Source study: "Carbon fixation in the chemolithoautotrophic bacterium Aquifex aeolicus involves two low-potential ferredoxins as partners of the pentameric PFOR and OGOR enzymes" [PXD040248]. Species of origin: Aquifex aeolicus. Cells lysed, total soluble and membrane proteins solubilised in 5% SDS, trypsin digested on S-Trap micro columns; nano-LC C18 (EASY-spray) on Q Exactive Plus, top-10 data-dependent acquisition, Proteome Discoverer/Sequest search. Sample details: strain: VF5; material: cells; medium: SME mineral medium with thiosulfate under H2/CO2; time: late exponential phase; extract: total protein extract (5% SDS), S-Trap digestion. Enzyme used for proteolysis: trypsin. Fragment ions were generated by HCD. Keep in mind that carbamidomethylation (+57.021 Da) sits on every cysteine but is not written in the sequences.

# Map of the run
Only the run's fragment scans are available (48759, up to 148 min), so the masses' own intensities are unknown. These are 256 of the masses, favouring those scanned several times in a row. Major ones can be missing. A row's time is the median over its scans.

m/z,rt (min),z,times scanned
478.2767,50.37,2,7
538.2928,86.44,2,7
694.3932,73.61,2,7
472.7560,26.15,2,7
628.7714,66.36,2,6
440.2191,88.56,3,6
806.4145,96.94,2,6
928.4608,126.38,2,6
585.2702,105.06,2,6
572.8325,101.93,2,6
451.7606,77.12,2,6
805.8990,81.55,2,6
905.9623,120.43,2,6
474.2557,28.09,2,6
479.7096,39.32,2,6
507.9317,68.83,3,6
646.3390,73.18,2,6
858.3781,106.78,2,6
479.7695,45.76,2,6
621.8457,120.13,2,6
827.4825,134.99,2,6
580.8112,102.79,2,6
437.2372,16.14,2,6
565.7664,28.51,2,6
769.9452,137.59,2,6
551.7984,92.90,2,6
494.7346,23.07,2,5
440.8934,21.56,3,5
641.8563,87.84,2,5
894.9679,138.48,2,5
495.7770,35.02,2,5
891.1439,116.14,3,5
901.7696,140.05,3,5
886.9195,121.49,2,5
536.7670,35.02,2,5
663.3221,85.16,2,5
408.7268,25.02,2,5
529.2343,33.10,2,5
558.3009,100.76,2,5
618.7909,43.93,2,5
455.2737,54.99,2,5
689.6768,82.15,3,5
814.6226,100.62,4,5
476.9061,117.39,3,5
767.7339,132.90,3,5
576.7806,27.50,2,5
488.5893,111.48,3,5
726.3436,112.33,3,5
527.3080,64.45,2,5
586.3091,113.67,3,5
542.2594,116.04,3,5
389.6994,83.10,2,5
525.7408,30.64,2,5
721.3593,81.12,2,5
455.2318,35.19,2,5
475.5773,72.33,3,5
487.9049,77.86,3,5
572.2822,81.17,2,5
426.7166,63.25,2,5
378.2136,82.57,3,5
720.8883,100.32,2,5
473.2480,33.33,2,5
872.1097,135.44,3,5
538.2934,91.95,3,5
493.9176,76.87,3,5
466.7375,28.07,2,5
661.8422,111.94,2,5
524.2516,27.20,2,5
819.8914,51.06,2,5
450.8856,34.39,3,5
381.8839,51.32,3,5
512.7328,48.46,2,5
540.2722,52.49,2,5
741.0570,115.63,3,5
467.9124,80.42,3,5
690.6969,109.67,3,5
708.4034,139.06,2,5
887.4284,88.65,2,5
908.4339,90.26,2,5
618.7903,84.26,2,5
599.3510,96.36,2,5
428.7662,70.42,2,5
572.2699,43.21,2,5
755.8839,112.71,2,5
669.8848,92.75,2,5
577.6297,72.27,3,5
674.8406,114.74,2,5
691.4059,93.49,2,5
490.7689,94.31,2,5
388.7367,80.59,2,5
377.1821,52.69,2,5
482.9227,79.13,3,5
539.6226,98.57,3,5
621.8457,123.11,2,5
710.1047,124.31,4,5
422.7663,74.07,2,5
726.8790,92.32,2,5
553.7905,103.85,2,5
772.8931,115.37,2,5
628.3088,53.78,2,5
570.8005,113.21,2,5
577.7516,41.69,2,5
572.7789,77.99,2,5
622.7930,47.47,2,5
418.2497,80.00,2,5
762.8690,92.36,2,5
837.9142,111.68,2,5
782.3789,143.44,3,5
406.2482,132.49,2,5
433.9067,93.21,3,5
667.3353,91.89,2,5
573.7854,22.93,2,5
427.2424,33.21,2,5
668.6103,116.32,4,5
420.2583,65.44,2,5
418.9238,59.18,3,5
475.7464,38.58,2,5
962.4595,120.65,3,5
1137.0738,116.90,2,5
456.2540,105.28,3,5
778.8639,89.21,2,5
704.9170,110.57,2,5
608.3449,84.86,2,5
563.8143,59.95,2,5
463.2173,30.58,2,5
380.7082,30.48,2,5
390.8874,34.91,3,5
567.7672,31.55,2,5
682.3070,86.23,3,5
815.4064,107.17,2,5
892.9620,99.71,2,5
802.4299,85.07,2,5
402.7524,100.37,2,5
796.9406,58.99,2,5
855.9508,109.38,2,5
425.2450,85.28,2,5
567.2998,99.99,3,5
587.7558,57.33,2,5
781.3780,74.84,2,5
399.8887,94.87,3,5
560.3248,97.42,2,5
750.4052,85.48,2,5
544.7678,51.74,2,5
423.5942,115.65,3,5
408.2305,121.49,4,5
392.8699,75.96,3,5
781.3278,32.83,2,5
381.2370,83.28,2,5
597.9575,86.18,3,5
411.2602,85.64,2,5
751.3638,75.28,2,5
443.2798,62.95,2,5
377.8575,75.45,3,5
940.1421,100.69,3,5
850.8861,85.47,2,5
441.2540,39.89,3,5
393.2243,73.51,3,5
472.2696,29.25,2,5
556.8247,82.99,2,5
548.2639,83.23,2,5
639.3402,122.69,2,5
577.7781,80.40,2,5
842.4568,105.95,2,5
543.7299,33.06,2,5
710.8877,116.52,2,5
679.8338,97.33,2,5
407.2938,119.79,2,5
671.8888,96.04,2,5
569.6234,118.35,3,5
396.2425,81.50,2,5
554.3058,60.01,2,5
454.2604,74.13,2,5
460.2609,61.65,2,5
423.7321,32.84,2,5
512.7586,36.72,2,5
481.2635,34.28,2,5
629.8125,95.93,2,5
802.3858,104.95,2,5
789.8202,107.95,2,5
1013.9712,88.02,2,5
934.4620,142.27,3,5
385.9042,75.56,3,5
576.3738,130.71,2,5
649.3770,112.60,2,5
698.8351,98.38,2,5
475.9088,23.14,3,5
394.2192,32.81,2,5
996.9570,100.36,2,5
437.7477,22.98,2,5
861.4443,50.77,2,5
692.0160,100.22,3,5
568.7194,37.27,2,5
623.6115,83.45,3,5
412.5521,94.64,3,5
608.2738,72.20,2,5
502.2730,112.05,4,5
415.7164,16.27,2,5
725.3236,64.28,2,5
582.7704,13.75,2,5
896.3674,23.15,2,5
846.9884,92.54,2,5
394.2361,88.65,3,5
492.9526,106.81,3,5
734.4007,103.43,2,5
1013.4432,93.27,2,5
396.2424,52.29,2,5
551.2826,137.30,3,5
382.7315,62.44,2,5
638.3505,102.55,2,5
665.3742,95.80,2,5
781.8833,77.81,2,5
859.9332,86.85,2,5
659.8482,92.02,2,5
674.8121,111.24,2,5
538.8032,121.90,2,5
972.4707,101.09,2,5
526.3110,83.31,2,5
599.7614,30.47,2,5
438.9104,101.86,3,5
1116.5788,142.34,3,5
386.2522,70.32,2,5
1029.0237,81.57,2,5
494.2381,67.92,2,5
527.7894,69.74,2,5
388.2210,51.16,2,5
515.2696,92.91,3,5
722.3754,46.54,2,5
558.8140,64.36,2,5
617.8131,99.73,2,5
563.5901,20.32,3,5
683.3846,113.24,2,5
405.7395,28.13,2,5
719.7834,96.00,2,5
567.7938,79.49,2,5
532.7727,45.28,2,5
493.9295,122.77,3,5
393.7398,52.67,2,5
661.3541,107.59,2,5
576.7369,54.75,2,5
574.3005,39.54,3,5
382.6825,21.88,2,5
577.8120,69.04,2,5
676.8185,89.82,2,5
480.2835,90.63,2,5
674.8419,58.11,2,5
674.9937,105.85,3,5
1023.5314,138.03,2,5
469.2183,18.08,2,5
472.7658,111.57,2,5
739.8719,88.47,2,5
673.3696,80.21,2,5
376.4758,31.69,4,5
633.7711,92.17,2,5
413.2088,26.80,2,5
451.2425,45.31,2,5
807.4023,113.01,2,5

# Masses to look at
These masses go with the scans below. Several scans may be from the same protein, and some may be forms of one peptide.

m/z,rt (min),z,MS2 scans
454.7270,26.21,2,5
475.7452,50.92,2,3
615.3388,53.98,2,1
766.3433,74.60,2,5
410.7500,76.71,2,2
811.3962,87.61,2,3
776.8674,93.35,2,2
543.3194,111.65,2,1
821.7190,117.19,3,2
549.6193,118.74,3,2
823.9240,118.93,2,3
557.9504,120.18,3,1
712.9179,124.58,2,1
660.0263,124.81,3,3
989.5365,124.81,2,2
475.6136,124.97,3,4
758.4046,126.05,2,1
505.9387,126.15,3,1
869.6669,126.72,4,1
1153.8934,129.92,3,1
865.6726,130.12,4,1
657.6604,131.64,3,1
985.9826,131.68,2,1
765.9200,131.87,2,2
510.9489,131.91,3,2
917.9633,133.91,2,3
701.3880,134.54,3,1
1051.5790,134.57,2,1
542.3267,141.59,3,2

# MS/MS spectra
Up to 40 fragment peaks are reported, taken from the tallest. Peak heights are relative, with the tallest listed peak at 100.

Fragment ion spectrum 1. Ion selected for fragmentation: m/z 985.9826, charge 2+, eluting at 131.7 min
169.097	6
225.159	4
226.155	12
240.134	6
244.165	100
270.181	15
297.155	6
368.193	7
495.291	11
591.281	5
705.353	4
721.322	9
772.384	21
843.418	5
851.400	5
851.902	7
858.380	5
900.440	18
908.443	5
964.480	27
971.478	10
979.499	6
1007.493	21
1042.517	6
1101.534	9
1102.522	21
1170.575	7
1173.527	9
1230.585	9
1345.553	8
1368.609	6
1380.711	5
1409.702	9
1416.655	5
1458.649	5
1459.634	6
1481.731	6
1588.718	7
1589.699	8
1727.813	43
Suggested sequence: LGVLGDWEHPYLTMDPK [probable]
Annotated peaks:
* 226.155 = y2-18
* 244.165 = y2
* 270.181 = b3
* 591.281 = y5
* 721.322 = int. PYLTMD
* 851.400 = y14^2
* 851.902 = y14^2 isotope
* 964.480 = y8
* 979.499 = a9
* 1007.493 = b9
* 1101.534 = y9
* 1230.585 = y10
* 1380.711 = b12
* 1416.655 = y11
* 1481.731 = b13
* 1588.718 = y13
* 1727.813 = b15

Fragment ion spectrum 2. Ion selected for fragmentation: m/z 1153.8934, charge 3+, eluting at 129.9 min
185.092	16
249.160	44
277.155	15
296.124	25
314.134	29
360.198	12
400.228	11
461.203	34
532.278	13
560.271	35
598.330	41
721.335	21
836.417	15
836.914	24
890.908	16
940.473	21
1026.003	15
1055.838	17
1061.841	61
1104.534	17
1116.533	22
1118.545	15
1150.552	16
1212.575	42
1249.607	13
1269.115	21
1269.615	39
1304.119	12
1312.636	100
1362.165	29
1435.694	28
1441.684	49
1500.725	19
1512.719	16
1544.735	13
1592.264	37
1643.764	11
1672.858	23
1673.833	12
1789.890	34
Suggested sequence: IYPSEFVSLDTGTGLVHMAPGHGQEDYVVGQR [probable]
Annotated peaks:
* 185.092 = int. PS
* 249.160 = a2
* 277.155 = b2
* 296.124 = int. PSE-18
* 314.134 = int. PSE
* 360.198 = y3
* 461.203 = int. PSEF
* 560.271 = int. PSEFV
* 721.335 = y13^2
* 836.417 = b7
* 890.908 = y16^2
* 1061.841 = y30^3
* 1104.534 = y21^2
* 1150.552 = y10
* 1212.575 = y23^2
* 1269.115 = y24^2
* 1269.615 = y11-18
* 1304.119 = b25-17^2
* 1312.636 = b25^2
* 1362.165 = y26^2
* 1435.694 = y27^2
* 1441.684 = y13
* 1512.719 = y14
* 1592.264 = y30^2
* 1643.764 = y15

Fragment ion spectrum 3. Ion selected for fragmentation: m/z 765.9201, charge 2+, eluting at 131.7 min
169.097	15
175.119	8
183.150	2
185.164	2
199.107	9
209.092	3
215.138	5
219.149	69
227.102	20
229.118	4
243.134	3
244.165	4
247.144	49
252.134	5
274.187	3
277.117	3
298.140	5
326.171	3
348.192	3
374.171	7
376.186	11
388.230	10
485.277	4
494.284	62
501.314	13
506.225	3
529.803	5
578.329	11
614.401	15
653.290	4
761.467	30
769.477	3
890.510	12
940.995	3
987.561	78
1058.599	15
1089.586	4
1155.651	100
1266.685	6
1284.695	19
Suggested sequence: FVEPAPEFLINVR [secure]
Annotated peaks:
* 169.097 = int. PA
* 175.119 = y1
* 199.107 = int. EP-28
* 209.092 = int. EP-18
* 219.149 = a2
* 227.102 = int. EP
* 229.118 = int. VE
* 247.144 = b2
* 274.187 = y2
* 277.117 = int. EF
* 298.140 = int. EPA
* 326.171 = int. VEP
* 348.192 = a3
* 374.171 = int. PEF
* 376.186 = b3
* 388.230 = y3
* 485.277 = y8-18^2
* 494.284 = y8^2
* 501.314 = y4
* 529.803 = y9^2
* 578.329 = y10^2
* 614.401 = y5
* 761.467 = y6
* 890.510 = y7
* 987.561 = y8
* 1058.599 = y9
* 1155.651 = y10
* 1266.685 = y11-18
* 1284.695 = y11

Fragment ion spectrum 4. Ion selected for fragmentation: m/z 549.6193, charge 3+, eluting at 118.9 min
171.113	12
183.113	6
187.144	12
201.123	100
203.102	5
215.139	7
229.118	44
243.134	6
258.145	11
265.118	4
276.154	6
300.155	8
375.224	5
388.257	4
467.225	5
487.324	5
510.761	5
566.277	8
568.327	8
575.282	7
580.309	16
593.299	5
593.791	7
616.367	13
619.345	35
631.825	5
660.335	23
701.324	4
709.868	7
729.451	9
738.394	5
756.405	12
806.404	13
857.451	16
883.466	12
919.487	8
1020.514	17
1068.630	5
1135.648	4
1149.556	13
Suggested sequence: DLVGLEYTHPFVEK [secure]
Annotated peaks:
* 171.113 = int. GL
* 201.123 = a2
* 215.139 = int. LE-28
* 229.118 = b2
* 243.134 = int. LE
* 258.145 = y2-18
* 265.118 = int. YT
* 276.154 = y2
* 300.155 = int. GLE
* 375.224 = y3
* 510.761 = y8^2
* 566.277 = y9-18^2
* 575.282 = y9^2
* 619.345 = y5
* 631.825 = y10^2
* 660.335 = y11^2
* 709.868 = y12^2
* 738.394 = y6-18
* 756.405 = y6
* 857.451 = y7
* 1020.514 = y8
* 1149.556 = y9
Likely interfering peptide: VTEHIPEIIEVIQK (3+), giving y3 388.257, b4 467.225, y4 487.324, b5 580.309, y5 616.367, y6 729.451, b7 806.404, b8 919.487, y9 1068.630

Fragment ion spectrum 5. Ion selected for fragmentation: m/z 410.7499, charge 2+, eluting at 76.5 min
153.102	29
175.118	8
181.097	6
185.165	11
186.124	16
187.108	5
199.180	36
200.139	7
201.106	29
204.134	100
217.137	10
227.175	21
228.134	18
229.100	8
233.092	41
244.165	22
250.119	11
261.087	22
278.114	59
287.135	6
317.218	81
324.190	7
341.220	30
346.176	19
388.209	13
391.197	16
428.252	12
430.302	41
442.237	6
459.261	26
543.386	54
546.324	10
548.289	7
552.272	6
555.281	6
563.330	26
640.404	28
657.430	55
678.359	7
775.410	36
Suggested sequence: YNLLIGK [secure]
Annotated peaks:
* 186.124 = y2-18
* 187.108 = y2-17
* 199.180 = int. LL-28
* 200.139 = int. NL-28
* 204.134 = y2
* 227.175 = int. LL
* 228.134 = int. NL
* 250.119 = a2
* 261.087 = b2-17
* 278.114 = b2
* 317.218 = y3
* 341.220 = int. NLL
* 391.197 = b3
* 430.302 = y4
* 543.386 = y5
* 640.404 = y6-17
* 657.430 = y6

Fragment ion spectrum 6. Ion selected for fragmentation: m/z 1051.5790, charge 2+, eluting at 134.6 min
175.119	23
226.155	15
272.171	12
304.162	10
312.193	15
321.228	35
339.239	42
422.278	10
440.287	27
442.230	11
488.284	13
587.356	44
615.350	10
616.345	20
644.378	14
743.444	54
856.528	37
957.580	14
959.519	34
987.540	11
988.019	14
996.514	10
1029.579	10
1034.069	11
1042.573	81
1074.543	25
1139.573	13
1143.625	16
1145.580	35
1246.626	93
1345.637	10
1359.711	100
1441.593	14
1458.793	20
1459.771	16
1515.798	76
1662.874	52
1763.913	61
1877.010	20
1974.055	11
Suggested sequence: KPITFGVITADTLEQAIER [secure]
Annotated peaks:
* 175.119 = y1
* 226.155 = b2
* 304.162 = y2
* 312.193 = int. PIT
* 321.228 = b3-18
* 339.239 = b3
* 422.278 = b4-18
* 440.287 = b4
* 442.230 = int. LEQA
* 488.284 = y4
* 587.356 = b5
* 615.350 = int. PITFGV
* 616.345 = y5
* 644.378 = b6
* 743.444 = b7
* 856.528 = b8
* 957.580 = b9
* 959.519 = y8
* 987.540 = y18^2
* 1042.573 = parent-18^2
* 1074.543 = y9
* 1143.625 = b11
* 1145.580 = y10
* 1246.626 = y11
* 1359.711 = y12
* 1458.793 = y13
* 1515.798 = y14
* 1662.874 = y15
* 1763.913 = y16
* 1877.010 = y17
* 1974.055 = y18

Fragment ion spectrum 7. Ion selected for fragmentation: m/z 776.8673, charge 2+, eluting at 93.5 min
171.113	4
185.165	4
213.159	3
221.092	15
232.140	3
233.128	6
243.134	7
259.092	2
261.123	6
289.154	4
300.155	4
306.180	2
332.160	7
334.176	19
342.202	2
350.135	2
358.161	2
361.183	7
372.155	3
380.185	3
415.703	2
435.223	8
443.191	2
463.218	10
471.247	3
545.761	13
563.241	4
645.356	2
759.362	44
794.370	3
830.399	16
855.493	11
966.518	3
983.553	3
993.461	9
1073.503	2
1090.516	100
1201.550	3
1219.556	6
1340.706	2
Suggested sequence: YGLEPYAPVSDEGR [secure]
Annotated peaks:
* 171.113 = int. GL
* 221.092 = b2
* 232.140 = y2
* 233.128 = int. PY-28
* 243.134 = int. LE
* 261.123 = int. PY
* 300.155 = int. GLE
* 306.180 = a3
* 332.160 = int. PYA
* 334.176 = b3
* 361.183 = y3
* 380.185 = y7^2
* 415.703 = y8^2
* 435.223 = a4
* 463.218 = b4
* 545.761 = y10^2
* 563.241 = y5
* 759.362 = y7
* 794.370 = b7
* 830.399 = y8
* 993.461 = y9
* 1090.516 = y10
* 1201.550 = y11-18
* 1219.556 = y11
Likely interfering peptide: IVEEVQPIAEANIK (2+), giving b2 213.159, b3 342.202, b4 471.247, y6 645.356, y8 855.493, y9 983.553, y12 1340.706

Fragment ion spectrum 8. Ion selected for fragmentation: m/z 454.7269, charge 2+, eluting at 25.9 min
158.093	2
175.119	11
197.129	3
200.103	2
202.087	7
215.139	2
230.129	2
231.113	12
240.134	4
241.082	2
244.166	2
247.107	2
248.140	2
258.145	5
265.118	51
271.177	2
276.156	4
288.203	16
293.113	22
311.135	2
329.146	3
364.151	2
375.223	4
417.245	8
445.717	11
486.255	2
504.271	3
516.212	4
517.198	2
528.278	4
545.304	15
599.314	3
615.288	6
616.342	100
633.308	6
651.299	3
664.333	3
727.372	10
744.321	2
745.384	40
Suggested sequence: YEAQEIR [secure]
Annotated peaks:
* 158.093 = y1-17
* 175.119 = y1
* 200.103 = int. AQ
* 265.118 = a2
* 271.177 = y2-17
* 288.203 = y2
* 293.113 = b2
* 311.135 = int. EAQ-18
* 329.146 = int. EAQ
* 364.151 = b3
* 417.245 = y3
* 445.717 = parent-18^2
* 528.278 = y4-17
* 545.304 = y4
* 599.314 = y5-17
* 616.342 = y5
* 727.372 = y6-18
* 745.384 = y6

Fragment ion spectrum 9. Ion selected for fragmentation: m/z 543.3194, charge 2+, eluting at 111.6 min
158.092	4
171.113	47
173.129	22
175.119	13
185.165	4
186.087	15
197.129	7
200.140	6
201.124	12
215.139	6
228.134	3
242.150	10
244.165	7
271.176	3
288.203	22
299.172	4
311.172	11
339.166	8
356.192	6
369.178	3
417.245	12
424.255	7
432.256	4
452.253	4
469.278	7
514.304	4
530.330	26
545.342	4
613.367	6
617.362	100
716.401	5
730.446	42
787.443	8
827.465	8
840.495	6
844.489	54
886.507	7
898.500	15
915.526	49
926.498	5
Suggested sequence: GLANLSLELR [secure]
Annotated peaks:
* 158.092 = y1-17
* 171.113 = b2
* 173.129 = int. LS-28
* 175.119 = y1
* 186.087 = int. AN
* 200.140 = int. NL-28
* 201.124 = int. LS
* 228.134 = int. NL
* 242.150 = b3
* 271.176 = y2-17
* 288.203 = y2
* 299.172 = int. LAN
* 339.166 = b4-17
* 356.192 = b4
* 417.245 = y3
* 452.253 = b5-17
* 469.278 = b5
* 530.330 = y4
* 617.362 = y5
* 730.446 = y6
* 827.465 = y7-17
* 844.489 = y7
* 898.500 = y8-17
* 915.526 = y8

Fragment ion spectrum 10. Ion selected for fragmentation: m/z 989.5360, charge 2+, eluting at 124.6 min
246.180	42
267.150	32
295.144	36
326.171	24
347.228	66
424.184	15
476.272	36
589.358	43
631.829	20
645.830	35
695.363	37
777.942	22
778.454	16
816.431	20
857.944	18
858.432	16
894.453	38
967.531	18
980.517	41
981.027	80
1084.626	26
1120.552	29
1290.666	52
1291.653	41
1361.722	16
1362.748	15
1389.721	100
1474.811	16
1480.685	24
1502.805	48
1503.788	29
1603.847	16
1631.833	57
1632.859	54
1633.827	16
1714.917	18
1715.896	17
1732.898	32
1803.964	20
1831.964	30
Suggested sequence: FFETVNRPEGLVLETVK [secure]
Annotated peaks:
* 246.180 = y2
* 267.150 = a2
* 295.144 = b2
* 347.228 = y3
* 424.184 = b3
* 476.272 = y4
* 589.358 = y5
* 645.830 = b11^2
* 695.363 = b12^2
* 777.942 = y14^2
* 816.431 = b14^2
* 857.944 = b15-18^2
* 858.432 = b15-17^2
* 894.453 = b7
* 981.027 = parent-17^2
* 1084.626 = y10
* 1120.552 = b9
* 1290.666 = b11
* 1361.722 = a12
* 1389.721 = b12
* 1474.811 = a13
* 1502.805 = b13
* 1603.847 = a14
* 1631.833 = b14
* 1732.898 = b15
* 1803.964 = a16
* 1831.964 = b16

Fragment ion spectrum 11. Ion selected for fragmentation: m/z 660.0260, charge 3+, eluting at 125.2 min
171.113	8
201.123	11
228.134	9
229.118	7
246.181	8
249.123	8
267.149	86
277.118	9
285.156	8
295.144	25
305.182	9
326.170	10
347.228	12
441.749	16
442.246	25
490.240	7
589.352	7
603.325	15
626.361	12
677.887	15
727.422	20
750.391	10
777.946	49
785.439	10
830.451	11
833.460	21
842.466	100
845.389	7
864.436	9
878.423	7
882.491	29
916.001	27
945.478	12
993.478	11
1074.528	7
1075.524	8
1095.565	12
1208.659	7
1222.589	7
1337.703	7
The same neutral mass as scan 10, in a different charge state. Shared peaks include scan 10's b2, y2, y3, y5 and y14^2.
Suggested sequence: FFETVNRPEGLVLETVK [secure]
Annotated peaks:
* 171.113 = int. GL
* 201.123 = int. TV
* 246.181 = y2
* 249.123 = int. FE-28
* 267.149 = a2
* 277.118 = int. FE
* 295.144 = b2
* 347.228 = y3
* 589.352 = y5
* 677.887 = y12^2
* 727.422 = y13^2
* 777.946 = y14^2
* 833.460 = y15-18^2
* 842.466 = y15^2
* 916.001 = y16^2

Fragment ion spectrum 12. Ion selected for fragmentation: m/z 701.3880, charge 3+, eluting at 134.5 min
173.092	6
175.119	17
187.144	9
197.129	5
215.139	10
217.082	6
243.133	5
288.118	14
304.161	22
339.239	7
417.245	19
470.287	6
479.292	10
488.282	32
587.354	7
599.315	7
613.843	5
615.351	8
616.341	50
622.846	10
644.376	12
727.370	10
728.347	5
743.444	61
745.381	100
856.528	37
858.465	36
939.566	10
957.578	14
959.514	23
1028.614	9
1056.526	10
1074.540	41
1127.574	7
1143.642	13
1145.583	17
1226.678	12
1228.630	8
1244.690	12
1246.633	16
The same neutral mass as scan 6, at another charge and at about the same time. The peaks in common include that scan's y1, y2, y4, y5, y8, y9, y10 and y11.
Suggested sequence: KPITFGVITADTLEQAIER [secure]
Annotated peaks:
* 173.092 = int. TA
* 175.119 = y1
* 187.144 = int. IT-28
* 197.129 = int. IT-18
* 215.139 = int. IT
* 217.082 = int. DT
* 243.133 = int. LE
* 288.118 = int. TAD
* 304.161 = y2
* 339.239 = b3
* 417.245 = y3
* 470.287 = b9-18^2
* 479.292 = b9^2
* 488.282 = y4
* 587.354 = b5
* 599.315 = y5-17
* 613.843 = b12-18^2
* 615.351 = int. PITFGV
* 616.341 = y5
* 622.846 = b12^2
* 644.376 = b6
* 727.370 = y6-18
* 743.444 = b7
* 745.381 = y6
* 856.528 = b8
* 858.465 = y7
* 939.566 = b9-18
* 957.578 = b9
* 959.514 = y8
* 1028.614 = b10
* 1056.526 = y9-18
* 1074.540 = y9
* 1127.574 = y10-18
* 1143.642 = b11
* 1145.583 = y10
* 1226.678 = b12-18
* 1244.690 = b12
* 1246.633 = y11

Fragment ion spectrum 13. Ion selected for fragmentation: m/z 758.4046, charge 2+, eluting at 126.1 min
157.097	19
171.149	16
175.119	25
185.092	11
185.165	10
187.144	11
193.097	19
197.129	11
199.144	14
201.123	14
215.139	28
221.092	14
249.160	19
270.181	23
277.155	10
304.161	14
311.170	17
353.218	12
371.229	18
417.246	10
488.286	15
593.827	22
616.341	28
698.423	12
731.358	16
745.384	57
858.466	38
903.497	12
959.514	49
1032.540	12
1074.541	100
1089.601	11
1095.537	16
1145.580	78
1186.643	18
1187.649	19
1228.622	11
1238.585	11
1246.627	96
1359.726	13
Relative to scan 12, this peptide measures about 586.35 Da lighter. Shared peaks include scan 12's y4, y5, y6, y7, y8, y9, y10 and y11. Shifted by that mass: scan 12's b7 to 157.097 (b2 here), b8 to 270.181 (b3 here), b9 to 371.229 (b4 here).
Suggested sequence: GVITADTLEQAIER [secure]
Annotated peaks:
* 157.097 = b2
* 175.119 = y1
* 187.144 = int. IT-28
* 197.129 = int. IT-18
* 215.139 = int. IT
* 270.181 = b3
* 304.161 = y2
* 353.218 = b4-18
* 371.229 = b4
* 417.246 = y3
* 488.286 = y4
* 616.341 = y5
* 745.384 = y6
* 858.466 = y7
* 959.514 = y8
* 1074.541 = y9
* 1145.580 = y10
* 1228.622 = y11-18
* 1246.627 = y11

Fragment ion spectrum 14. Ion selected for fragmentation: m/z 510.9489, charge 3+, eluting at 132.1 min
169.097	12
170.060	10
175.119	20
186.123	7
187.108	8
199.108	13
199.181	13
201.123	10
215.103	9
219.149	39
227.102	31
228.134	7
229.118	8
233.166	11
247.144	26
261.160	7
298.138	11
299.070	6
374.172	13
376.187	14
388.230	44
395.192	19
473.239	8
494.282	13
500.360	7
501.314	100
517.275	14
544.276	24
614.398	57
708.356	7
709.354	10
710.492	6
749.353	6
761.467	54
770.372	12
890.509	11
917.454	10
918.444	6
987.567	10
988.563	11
Same neutral mass as scan 3, in a different charge state and at about the same time. Recurring here: that scan's y1, y3, y4, y5, y6, y7, y8 and y8^2.
Suggested sequence: FVEPAPEFLINVR [secure]
Annotated peaks:
* 169.097 = int. PA
* 175.119 = y1
* 199.108 = int. EP-28
* 201.123 = int. VE-28
* 219.149 = a2
* 227.102 = int. EP
* 228.134 = int. IN
* 229.118 = int. VE
* 233.166 = int. FL-28
* 247.144 = b2
* 261.160 = int. FL
* 298.138 = int. EPA
* 374.172 = int. PEF
* 376.187 = b3
* 388.230 = y3
* 395.192 = int. EPAP
* 473.239 = b4
* 494.282 = y8^2
* 501.314 = y4
* 544.276 = b5
* 614.398 = y5
* 761.467 = y6
* 770.372 = b7
* 890.509 = y7
* 987.567 = y8
* 988.563 = y8 isotope

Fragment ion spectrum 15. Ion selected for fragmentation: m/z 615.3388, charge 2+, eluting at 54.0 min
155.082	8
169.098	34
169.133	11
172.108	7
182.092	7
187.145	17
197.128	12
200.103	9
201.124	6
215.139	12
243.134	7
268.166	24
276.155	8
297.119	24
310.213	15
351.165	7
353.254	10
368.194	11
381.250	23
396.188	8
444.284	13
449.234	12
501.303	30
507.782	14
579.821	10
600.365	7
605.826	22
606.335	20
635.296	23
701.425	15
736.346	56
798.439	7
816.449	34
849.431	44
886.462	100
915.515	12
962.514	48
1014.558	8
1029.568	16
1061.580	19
Suggested sequence: APVLITGESGTGK [secure]
Annotated peaks:
* 169.098 = b2
* 169.133 = int. PV-28
* 187.145 = int. IT-28
* 197.128 = int. PV
* 215.139 = int. IT
* 268.166 = b3
* 310.213 = int. PVL
* 353.254 = a4
* 381.250 = b4
* 449.234 = y5
* 579.821 = y12^2
* 606.335 = parent-18^2
* 635.296 = y7
* 736.346 = y8
* 849.431 = y9
* 962.514 = y10
* 1061.580 = y11

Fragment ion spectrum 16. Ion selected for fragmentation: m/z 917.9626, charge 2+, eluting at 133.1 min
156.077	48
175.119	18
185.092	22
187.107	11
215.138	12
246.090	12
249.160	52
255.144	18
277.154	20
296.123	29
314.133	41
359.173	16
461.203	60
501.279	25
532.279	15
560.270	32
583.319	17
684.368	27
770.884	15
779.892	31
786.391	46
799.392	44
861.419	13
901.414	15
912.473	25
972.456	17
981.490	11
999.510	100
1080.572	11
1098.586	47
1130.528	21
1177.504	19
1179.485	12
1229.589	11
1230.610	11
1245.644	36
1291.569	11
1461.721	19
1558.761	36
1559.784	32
Suggested sequence: IYPSEFVSLDTGTGLVH [secure]
Annotated peaks:
* 156.077 = y1
* 185.092 = int. PS
* 187.107 = int. VS
* 249.160 = a2
* 255.144 = y2
* 277.154 = b2
* 296.123 = int. PSE-18
* 314.133 = int. PSE
* 461.203 = int. PSEF
* 560.270 = int. PSEFV
* 583.319 = y6
* 684.368 = y7
* 770.884 = y15-18^2
* 779.892 = y15^2
* 799.392 = y8
* 861.419 = y16^2
* 912.473 = y9
* 981.490 = y10-18
* 999.510 = y10
* 1080.572 = y11-18
* 1098.586 = y11
* 1245.644 = y12
* 1461.721 = y14
* 1558.761 = y15

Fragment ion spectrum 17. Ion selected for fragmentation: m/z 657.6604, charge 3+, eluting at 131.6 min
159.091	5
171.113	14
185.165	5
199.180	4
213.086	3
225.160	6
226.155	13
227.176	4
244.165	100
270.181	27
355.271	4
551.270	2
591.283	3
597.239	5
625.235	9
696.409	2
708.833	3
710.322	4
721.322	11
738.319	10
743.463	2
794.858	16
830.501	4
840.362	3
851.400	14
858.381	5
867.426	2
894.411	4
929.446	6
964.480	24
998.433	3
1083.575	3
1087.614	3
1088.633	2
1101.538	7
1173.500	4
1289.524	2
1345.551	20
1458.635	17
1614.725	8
The same neutral mass as scan 1, at another charge and at about the same time. Shared peaks include scan 1's b3, y2, y5, y8, y9 and y14^2.
Suggested sequence: LGVLGDWEHPYLTMDPK [secure]
Annotated peaks:
* 159.091 = imm W
* 171.113 = b2
* 213.086 = int. DP
* 226.155 = y2-18
* 244.165 = y2
* 270.181 = b3
* 551.270 = y9^2
* 591.283 = y5
* 708.833 = y11^2
* 721.322 = int. PYLTMD
* 794.858 = y13^2
* 851.400 = y14^2
* 867.426 = y7
* 929.446 = y16^2
* 964.480 = y8
* 1101.538 = y9

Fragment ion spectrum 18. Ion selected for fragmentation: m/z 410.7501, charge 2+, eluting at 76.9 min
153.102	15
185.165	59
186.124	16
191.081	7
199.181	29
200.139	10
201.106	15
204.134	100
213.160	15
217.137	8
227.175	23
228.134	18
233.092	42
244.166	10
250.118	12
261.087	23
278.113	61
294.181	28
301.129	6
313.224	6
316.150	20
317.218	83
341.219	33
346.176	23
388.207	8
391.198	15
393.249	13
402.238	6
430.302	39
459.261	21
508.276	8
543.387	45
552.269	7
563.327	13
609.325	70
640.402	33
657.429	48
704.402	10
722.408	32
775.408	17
The same precursor as scan 5 and at about the same time. The peaks in common include that scan's b2, b3, y2, y3, y4, y5 and y6.
Suggested sequence: YNLLIGK [secure]
Annotated peaks:
* 186.124 = y2-18
* 199.181 = int. LL-28
* 200.139 = int. NL-28
* 204.134 = y2
* 227.175 = int. LL
* 228.134 = int. NL
* 250.118 = a2
* 261.087 = b2-17
* 278.113 = b2
* 317.218 = y3
* 341.219 = int. NLL
* 391.198 = b3
* 402.238 = parent-17^2
* 430.302 = y4
* 543.387 = y5
* 640.402 = y6-17
* 657.429 = y6

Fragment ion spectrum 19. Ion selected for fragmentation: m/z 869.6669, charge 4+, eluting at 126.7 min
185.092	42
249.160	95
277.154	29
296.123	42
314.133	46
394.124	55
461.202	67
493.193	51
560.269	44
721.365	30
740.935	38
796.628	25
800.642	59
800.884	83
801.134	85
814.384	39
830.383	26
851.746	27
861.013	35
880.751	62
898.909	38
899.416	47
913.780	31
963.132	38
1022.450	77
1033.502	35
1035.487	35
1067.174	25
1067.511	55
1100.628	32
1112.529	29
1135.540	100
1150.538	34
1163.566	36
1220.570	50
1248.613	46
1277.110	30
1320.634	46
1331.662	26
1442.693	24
Relative to scan 2, this peptide measures about 15.98 Da heavier. The peaks in common include scan 2's b2 and y10. Moved by the same mass, divided by the ion's charge: that scan's b25^2 to 1320.634, y16^2 to 898.909, y21^2 to 1112.529, y23^2 to 1220.570, y24^2 to 1277.110.
Suggested sequence: IYPSEFVSLDTGTGLVHM(+15.99)APGHGQEDYVVGQR [probable]
Annotated peaks:
* 249.160 = a2
* 277.154 = b2
* 296.123 = int. PSE-18
* 314.133 = int. PSE
* 461.202 = int. PSEF
* 560.269 = int. PSEFV
* 830.383 = y15^2
* 851.746 = y24^3
* 880.751 = b25^3
* 898.909 = y16^2
* 899.416 = y16^2 isotope
* 913.780 = y26^3
* 1033.502 = y19^2
* 1067.174 = y30^3
* 1067.511 = y30^3 isotope
* 1112.529 = y21^2
* 1150.538 = y10
* 1163.566 = b22^2
* 1220.570 = y23^2
* 1277.110 = y24^2
* 1320.634 = b25^2

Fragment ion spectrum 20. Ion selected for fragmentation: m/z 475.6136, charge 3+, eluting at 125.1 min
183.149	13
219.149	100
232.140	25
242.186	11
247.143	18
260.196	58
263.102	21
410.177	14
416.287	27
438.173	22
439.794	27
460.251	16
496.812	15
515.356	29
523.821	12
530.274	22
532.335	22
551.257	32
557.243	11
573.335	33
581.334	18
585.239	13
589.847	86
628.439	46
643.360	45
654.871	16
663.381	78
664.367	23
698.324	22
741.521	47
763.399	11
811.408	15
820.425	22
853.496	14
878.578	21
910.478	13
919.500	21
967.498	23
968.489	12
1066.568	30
Suggested sequence: VFDANHLIVGVLK [secure]
Annotated peaks:
* 219.149 = a2
* 242.186 = y2-18
* 247.143 = b2
* 260.196 = y2
* 263.102 = int. FD
* 416.287 = y4
* 438.173 = int. DANH
* 439.794 = y8^2
* 496.812 = y9^2
* 515.356 = y5
* 523.821 = y10-17^2
* 532.335 = y10^2
* 581.334 = y11-17^2
* 589.847 = y11^2
* 628.439 = y6
* 654.871 = y12-17^2
* 663.381 = y12^2
* 741.521 = y7
* 878.578 = y8
* 910.478 = b8
* 1066.568 = b10

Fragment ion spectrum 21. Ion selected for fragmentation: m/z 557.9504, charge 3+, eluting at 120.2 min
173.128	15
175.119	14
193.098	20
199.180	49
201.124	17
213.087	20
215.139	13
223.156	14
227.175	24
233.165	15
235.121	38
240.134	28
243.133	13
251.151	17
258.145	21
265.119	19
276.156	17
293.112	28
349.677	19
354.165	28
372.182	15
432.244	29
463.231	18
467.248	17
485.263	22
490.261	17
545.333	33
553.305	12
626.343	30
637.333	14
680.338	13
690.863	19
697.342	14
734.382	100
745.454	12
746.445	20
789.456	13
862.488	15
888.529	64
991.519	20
Suggested sequence: GAYEFLEKPFSVER [secure]
Annotated peaks:
* 175.119 = y1
* 490.261 = y4
* 626.343 = y10^2
* 637.333 = y5
* 690.863 = y11^2
* 734.382 = y6
* 862.488 = y7
* 991.519 = y8
Likely interfering peptide: HPHIPDINSLLGVEK (3+), giving b2 235.121, y2 276.156, y4 432.244, b4 485.263, y5 545.333, b6 697.342

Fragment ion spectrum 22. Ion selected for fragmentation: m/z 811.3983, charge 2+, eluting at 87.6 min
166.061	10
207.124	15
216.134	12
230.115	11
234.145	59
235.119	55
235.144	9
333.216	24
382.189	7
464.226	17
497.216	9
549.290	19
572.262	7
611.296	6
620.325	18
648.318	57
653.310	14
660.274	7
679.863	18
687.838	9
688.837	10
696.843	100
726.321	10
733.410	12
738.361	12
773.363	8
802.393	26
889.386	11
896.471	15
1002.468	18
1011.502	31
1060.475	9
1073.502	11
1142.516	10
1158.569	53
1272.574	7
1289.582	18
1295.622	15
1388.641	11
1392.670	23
Suggested sequence: GATPHFDYIASEVSK [secure]
Annotated peaks:
* 207.124 = int. PH-28
* 216.134 = y2-18
* 230.115 = b3
* 234.145 = y2
* 235.119 = int. PH
* 333.216 = y3
* 382.189 = int. PHF
* 464.226 = b5
* 497.216 = int. PHFD
* 549.290 = y5
* 611.296 = b6
* 620.325 = y6
* 648.318 = y11^2
* 660.274 = int. PHFDY
* 687.838 = y12-18^2
* 696.843 = y12^2
* 726.321 = b7
* 733.410 = y7
* 738.361 = y13-18^2
* 773.363 = int. PHFDYI
* 802.393 = parent-18^2
* 889.386 = b8
* 896.471 = y8
* 1002.468 = b9
* 1011.502 = y9
* 1073.502 = b10
* 1142.516 = b11-18
* 1158.569 = y10
* 1289.582 = b12
* 1295.622 = y11
* 1388.641 = b13
* 1392.670 = y12

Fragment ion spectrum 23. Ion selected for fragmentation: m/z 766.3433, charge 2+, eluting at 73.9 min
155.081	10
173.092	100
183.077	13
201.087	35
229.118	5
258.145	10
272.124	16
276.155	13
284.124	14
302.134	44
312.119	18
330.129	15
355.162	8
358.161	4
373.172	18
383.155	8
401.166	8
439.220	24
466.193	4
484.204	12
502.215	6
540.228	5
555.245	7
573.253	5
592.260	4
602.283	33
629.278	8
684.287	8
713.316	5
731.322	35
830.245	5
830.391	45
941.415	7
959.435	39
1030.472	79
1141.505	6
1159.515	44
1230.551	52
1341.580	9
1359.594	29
Suggested sequence: TAEAEAEVEYYEK [secure]
Annotated peaks:
* 155.081 = b2-18
* 173.092 = b2
* 183.077 = int. AE-18
* 201.087 = int. AE
* 229.118 = int. EV
* 258.145 = y2-18
* 272.124 = int. AEA
* 276.155 = y2
* 284.124 = b3-18
* 302.134 = b3
* 312.119 = int. EAE-18
* 330.129 = int. EAE
* 355.162 = b4-18
* 358.161 = int. EVE
* 373.172 = b4
* 401.166 = int. AEAE
* 439.220 = y3
* 484.204 = b5-18
* 502.215 = b5
* 555.245 = b6-18
* 573.253 = b6
* 602.283 = y4
* 684.287 = b7-18
* 713.316 = y5-18
* 731.322 = y5
* 830.391 = y6
* 959.435 = y7
* 1030.472 = y8
* 1141.505 = y9-18
* 1159.515 = y9
* 1230.551 = y10
* 1341.580 = y11-18
* 1359.594 = y11

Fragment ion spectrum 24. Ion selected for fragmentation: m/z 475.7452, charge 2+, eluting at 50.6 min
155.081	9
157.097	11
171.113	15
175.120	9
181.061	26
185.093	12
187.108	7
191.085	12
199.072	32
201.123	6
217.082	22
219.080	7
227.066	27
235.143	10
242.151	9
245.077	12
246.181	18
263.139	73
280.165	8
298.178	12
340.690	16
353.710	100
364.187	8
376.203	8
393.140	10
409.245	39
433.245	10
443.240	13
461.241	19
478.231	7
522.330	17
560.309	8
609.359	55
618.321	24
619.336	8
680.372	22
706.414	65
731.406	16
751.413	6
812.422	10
Suggested sequence: EDPSIYVK [secure]
Annotated peaks:
* 157.097 = int. PS-28
* 185.093 = int. PS
* 201.123 = int. SI
* 217.082 = a2
* 227.066 = b2-18
* 235.143 = int. YV-28
* 245.077 = b2
* 246.181 = y2
* 263.139 = int. YV
* 280.165 = int. PSI-18
* 298.178 = int. PSI
* 353.710 = y6^2
* 364.187 = int. SIY
* 409.245 = y3
* 461.241 = int. PSIY
* 522.330 = y4
* 560.309 = int. PSIYV
* 609.359 = y5
* 706.414 = y6

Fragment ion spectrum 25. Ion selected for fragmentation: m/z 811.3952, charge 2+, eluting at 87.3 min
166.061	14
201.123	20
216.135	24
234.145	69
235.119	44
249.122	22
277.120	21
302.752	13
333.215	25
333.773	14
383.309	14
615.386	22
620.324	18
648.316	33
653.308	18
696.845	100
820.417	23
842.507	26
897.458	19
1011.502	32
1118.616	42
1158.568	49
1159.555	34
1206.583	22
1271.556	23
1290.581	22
Same precursor as scan 22 and at about the same time. The peaks in common include that scan's y2, y3, y6, y9, y10, y11^2 and y12^2.
Suggested sequence: GATPHFDYIASEVSK [secure]
Annotated peaks:
* 216.135 = y2-18
* 234.145 = y2
* 235.119 = int. PH
* 333.215 = y3
* 620.324 = y6
* 648.316 = y11^2
* 696.845 = y12^2
* 1011.502 = y9
* 1158.568 = y10
* 1271.556 = b12-18

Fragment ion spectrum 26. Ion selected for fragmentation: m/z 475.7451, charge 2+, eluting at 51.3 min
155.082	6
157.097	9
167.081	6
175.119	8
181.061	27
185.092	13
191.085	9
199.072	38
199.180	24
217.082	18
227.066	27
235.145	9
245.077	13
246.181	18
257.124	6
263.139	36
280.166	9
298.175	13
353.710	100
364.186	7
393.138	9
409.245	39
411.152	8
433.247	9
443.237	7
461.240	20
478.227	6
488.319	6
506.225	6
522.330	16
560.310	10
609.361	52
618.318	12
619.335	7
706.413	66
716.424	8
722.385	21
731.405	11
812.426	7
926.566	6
The same precursor as scan 24. Shared peaks include scan 24's b2, y2, y3, y4, y5, y6 and y6^2.
Suggested sequence: EDPSIYVK [secure]
Annotated peaks:
* 157.097 = int. PS-28
* 167.081 = int. PS-18
* 185.092 = int. PS
* 217.082 = a2
* 227.066 = b2-18
* 235.145 = int. YV-28
* 245.077 = b2
* 246.181 = y2
* 263.139 = int. YV
* 280.166 = int. PSI-18
* 298.175 = int. PSI
* 353.710 = y6^2
* 364.186 = int. SIY
* 409.245 = y3
* 411.152 = b4-18
* 461.240 = int. PSIY
* 522.330 = y4
* 560.310 = int. PSIYV
* 609.361 = y5
* 706.413 = y6

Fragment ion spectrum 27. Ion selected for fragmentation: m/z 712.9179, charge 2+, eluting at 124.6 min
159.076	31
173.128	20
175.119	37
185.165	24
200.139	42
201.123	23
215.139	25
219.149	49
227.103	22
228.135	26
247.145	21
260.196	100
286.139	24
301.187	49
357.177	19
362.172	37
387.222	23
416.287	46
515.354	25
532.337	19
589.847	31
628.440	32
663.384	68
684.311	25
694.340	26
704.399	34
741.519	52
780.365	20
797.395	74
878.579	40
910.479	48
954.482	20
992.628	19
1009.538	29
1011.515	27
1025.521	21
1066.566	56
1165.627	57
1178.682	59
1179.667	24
The same neutral mass as scan 20, at another charge. The peaks in common include scan 20's y4, y5, y6, y7, y8, y10^2, y11^2 and y12^2.
Suggested sequence: VFDANHLIVGVLK [secure]
Annotated peaks:
* 219.149 = a2
* 247.145 = b2
* 260.196 = y2
* 362.172 = b3
* 416.287 = y4
* 515.354 = y5
* 532.337 = y10^2
* 589.847 = y11^2
* 628.440 = y6
* 663.384 = y12^2
* 684.311 = b6
* 704.399 = parent-17^2
* 741.519 = y7
* 780.365 = b7-17
* 797.395 = b7
* 878.579 = y8
* 910.479 = b8
* 992.628 = y9
* 1009.538 = b9
* 1066.566 = b10
* 1165.627 = b11
* 1178.682 = y11

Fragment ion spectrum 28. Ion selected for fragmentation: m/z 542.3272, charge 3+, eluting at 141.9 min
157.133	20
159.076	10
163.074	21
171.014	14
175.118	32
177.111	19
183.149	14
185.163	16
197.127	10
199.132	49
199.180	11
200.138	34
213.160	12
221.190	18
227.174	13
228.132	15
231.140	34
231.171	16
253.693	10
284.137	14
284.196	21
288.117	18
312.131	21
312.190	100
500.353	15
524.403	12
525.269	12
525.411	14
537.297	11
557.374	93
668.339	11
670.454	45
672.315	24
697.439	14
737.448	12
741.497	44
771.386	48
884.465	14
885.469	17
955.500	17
Suggested sequence: KEDIDAVIAIGVLIR [secure]
Annotated peaks:
* 175.118 = y1
* 284.196 = int. AVI
* 500.353 = y4
* 557.374 = y5
* 670.454 = y6
* 672.315 = b6
* 741.497 = y7
* 771.386 = b7
* 884.465 = b8
* 955.500 = b9

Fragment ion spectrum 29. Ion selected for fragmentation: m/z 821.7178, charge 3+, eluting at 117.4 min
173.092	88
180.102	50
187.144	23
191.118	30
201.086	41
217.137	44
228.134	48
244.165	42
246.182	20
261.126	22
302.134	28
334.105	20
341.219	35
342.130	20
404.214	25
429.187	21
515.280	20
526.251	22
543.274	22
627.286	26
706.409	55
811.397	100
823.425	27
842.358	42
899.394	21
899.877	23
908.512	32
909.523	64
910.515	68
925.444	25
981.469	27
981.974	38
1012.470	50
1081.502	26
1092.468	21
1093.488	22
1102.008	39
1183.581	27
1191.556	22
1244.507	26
Suggested sequence: TAEAEAEVEYYEKEDPSIYVK [probable]
Annotated peaks:
* 173.092 = b2
* 246.182 = y2
* 302.134 = b3
* 706.409 = y6
* 981.469 = y16^2
* 981.974 = y16^2 isotope
* 1081.502 = y18^2
* 1093.488 = b10

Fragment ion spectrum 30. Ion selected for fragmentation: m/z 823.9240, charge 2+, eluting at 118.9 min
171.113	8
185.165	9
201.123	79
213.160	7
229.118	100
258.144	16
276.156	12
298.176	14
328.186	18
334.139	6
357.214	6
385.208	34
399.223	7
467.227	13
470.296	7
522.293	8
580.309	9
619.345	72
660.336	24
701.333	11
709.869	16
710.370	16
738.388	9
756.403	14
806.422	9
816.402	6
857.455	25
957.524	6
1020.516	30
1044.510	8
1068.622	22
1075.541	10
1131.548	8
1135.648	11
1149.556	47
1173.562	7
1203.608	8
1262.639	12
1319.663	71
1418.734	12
Same neutral mass as scan 4, at another charge and at about the same time. Shared peaks include scan 4's y2, y5, y6, y7, y8, y9, y11^2 and y12^2.
Suggested sequence: DLVGLEYTHPFVEK [secure]
Annotated peaks:
* 171.113 = int. GL
* 185.165 = int. LV-28
* 201.123 = a2
* 213.160 = int. LV
* 229.118 = b2
* 258.144 = y2-18
* 276.156 = y2
* 328.186 = b3
* 357.214 = y3-18
* 385.208 = b4
* 399.223 = int. VGLE
* 522.293 = y4
* 619.345 = y5
* 660.336 = y11^2
* 709.869 = y12^2
* 710.370 = y12^2 isotope
* 738.388 = y6-18
* 756.403 = y6
* 857.455 = y7
* 1020.516 = y8
* 1131.548 = y9-18
* 1149.556 = y9
* 1262.639 = y10
* 1319.663 = y11
* 1418.734 = y12

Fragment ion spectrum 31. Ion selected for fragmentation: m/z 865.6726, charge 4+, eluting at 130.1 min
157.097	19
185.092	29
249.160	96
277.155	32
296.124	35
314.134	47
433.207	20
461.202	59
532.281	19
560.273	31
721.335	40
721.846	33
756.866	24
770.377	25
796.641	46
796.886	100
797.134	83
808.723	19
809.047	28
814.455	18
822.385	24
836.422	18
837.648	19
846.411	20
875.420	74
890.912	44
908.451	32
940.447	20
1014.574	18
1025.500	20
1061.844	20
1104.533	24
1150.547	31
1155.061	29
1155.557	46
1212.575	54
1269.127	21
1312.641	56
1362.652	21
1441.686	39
Same neutral mass as scan 2, at another charge and at about the same time. The peaks in common include scan 2's y10, y13, y13^2, y16^2, y21^2, y23^2, y24^2 and y30^3.
Suggested sequence: IYPSEFVSLDTGTGLVHMAPGHGQEDYVVGQR [probable]
Annotated peaks:
* 157.097 = int. VG
* 185.092 = int. PS
* 249.160 = a2
* 277.155 = b2
* 296.124 = int. PSE-18
* 314.134 = int. PSE
* 461.202 = int. PSEF
* 560.273 = int. PSEFV
* 721.335 = y13^2
* 756.866 = y14^2
* 770.377 = y22^3
* 796.641 = y30^4
* 796.886 = y30^4 isotope
* 797.134 = y30^4 2nd isotope
* 808.723 = y23^3
* 822.385 = y15^2
* 836.422 = b7
* 846.411 = y24^3
* 875.420 = b25^3
* 890.912 = y16^2
* 908.451 = y26^3
* 940.447 = y17^2
* 1025.500 = y19^2
* 1061.844 = y30^3
* 1104.533 = y21^2
* 1150.547 = y10
* 1155.061 = y22^2
* 1155.557 = b22^2
* 1212.575 = y23^2
* 1269.127 = y24^2
* 1312.641 = b25^2
* 1441.686 = y13

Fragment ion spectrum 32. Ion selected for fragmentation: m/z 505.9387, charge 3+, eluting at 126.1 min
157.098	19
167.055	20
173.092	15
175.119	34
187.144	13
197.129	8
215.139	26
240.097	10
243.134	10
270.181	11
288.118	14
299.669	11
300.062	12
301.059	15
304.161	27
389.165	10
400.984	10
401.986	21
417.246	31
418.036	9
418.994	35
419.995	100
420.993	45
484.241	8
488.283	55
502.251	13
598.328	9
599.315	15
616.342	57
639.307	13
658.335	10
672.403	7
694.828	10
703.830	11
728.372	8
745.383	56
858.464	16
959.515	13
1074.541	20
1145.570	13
The same neutral mass as scan 13, in a different charge state and at about the same time. The peaks in common include that scan's y3, y4, y5, y6, y7, y8, y9 and y10.
Suggested sequence: GVITADTLEQAIER [secure]
Annotated peaks:
* 157.098 = b2
* 173.092 = int. TA
* 175.119 = y1
* 187.144 = int. IT-28
* 197.129 = int. IT-18
* 215.139 = int. IT
* 243.134 = int. LE
* 270.181 = b3
* 288.118 = int. TAD
* 299.669 = y5-18^2
* 304.161 = y2
* 389.165 = int. TADT
* 417.246 = y3
* 488.283 = y4
* 598.328 = y5-18
* 599.315 = y5-17
* 616.342 = y5
* 658.335 = b7
* 745.383 = y6
* 858.464 = y7
* 959.515 = y8
* 1074.541 = y9
* 1145.570 = y10

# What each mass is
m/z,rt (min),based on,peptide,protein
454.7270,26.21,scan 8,YEAQEIR,ileS
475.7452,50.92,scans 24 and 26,EDPSIYVK,ileS
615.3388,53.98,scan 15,APVLITGESGTGK,ntrC4
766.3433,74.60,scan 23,TAEAEAEVEYYEK,ileS
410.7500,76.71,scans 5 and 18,YNLLIGK,ileS
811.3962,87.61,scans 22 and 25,GATPHFDYIASEVSK,ribH
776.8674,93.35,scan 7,YGLEPYAPVSDEGR,ileS
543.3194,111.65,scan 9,GLANLSLELR,ribH
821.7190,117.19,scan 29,TAEAEAEVEYYEKEDPSIYVK,ileS
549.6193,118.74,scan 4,DLVGLEYTHPFVEK,ileS
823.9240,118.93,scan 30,DLVGLEYTHPFVEK,ileS
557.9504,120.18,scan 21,GAYEFLEKPFSVER,ntrC4
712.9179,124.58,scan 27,VFDANHLIVGVLK,ileS
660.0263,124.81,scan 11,FFETVNRPEGLVLETVK,ileS
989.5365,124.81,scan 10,FFETVNRPEGLVLETVK,ileS
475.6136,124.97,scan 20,VFDANHLIVGVLK,ileS
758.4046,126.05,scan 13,GVITADTLEQAIER,ribH
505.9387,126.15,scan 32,GVITADTLEQAIER,ribH
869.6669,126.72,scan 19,IYPSEFVSLDTGTGLVHM(+15.99)APGHGQEDYVVGQR,ileS
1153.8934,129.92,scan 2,IYPSEFVSLDTGTGLVHMAPGHGQEDYVVGQR,ileS
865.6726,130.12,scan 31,IYPSEFVSLDTGTGLVHMAPGHGQEDYVVGQR,ileS
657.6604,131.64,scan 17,LGVLGDWEHPYLTMDPK,ileS
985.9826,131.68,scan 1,LGVLGDWEHPYLTMDPK,ileS
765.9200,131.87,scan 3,FVEPAPEFLINVR,ileS
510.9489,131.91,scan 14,FVEPAPEFLINVR,ileS
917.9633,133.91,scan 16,IYPSEFVSLDTGTGLVH,ileS
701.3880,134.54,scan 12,KPITFGVITADTLEQAIER,ribH
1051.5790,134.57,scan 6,KPITFGVITADTLEQAIER,ribH
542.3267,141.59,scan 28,KEDIDAVIAIGVLIR,ribH

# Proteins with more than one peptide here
- Scans 1, 2, 3, 4, 5, 7, 8, 10, 11, 14, 16, 17, 18, 19, 20, 23, 24, 26, 27, 29, 30 and 31: 13 peptides of Isoleucine--tRNA ligase (ileS, O66651). These scans cover residues 83-89, 149-172, 198-218, 280-296, 299-312 and 330-401 of its 956 residues.
- Scans 6, 9, 12, 13, 22, 25, 28 and 32: 5 peptides of 6,7-dimethyl-8-ribityllumazine synthase (ribH, O66529). These scans cover residues 69-127 of its 154 residues.
- Scans 15 and 21: 2 peptides of Transcriptional regulator (NtrC family) (ntrC4, O66551). These scans cover residues 95-108 and 154-166 of its 442 residues.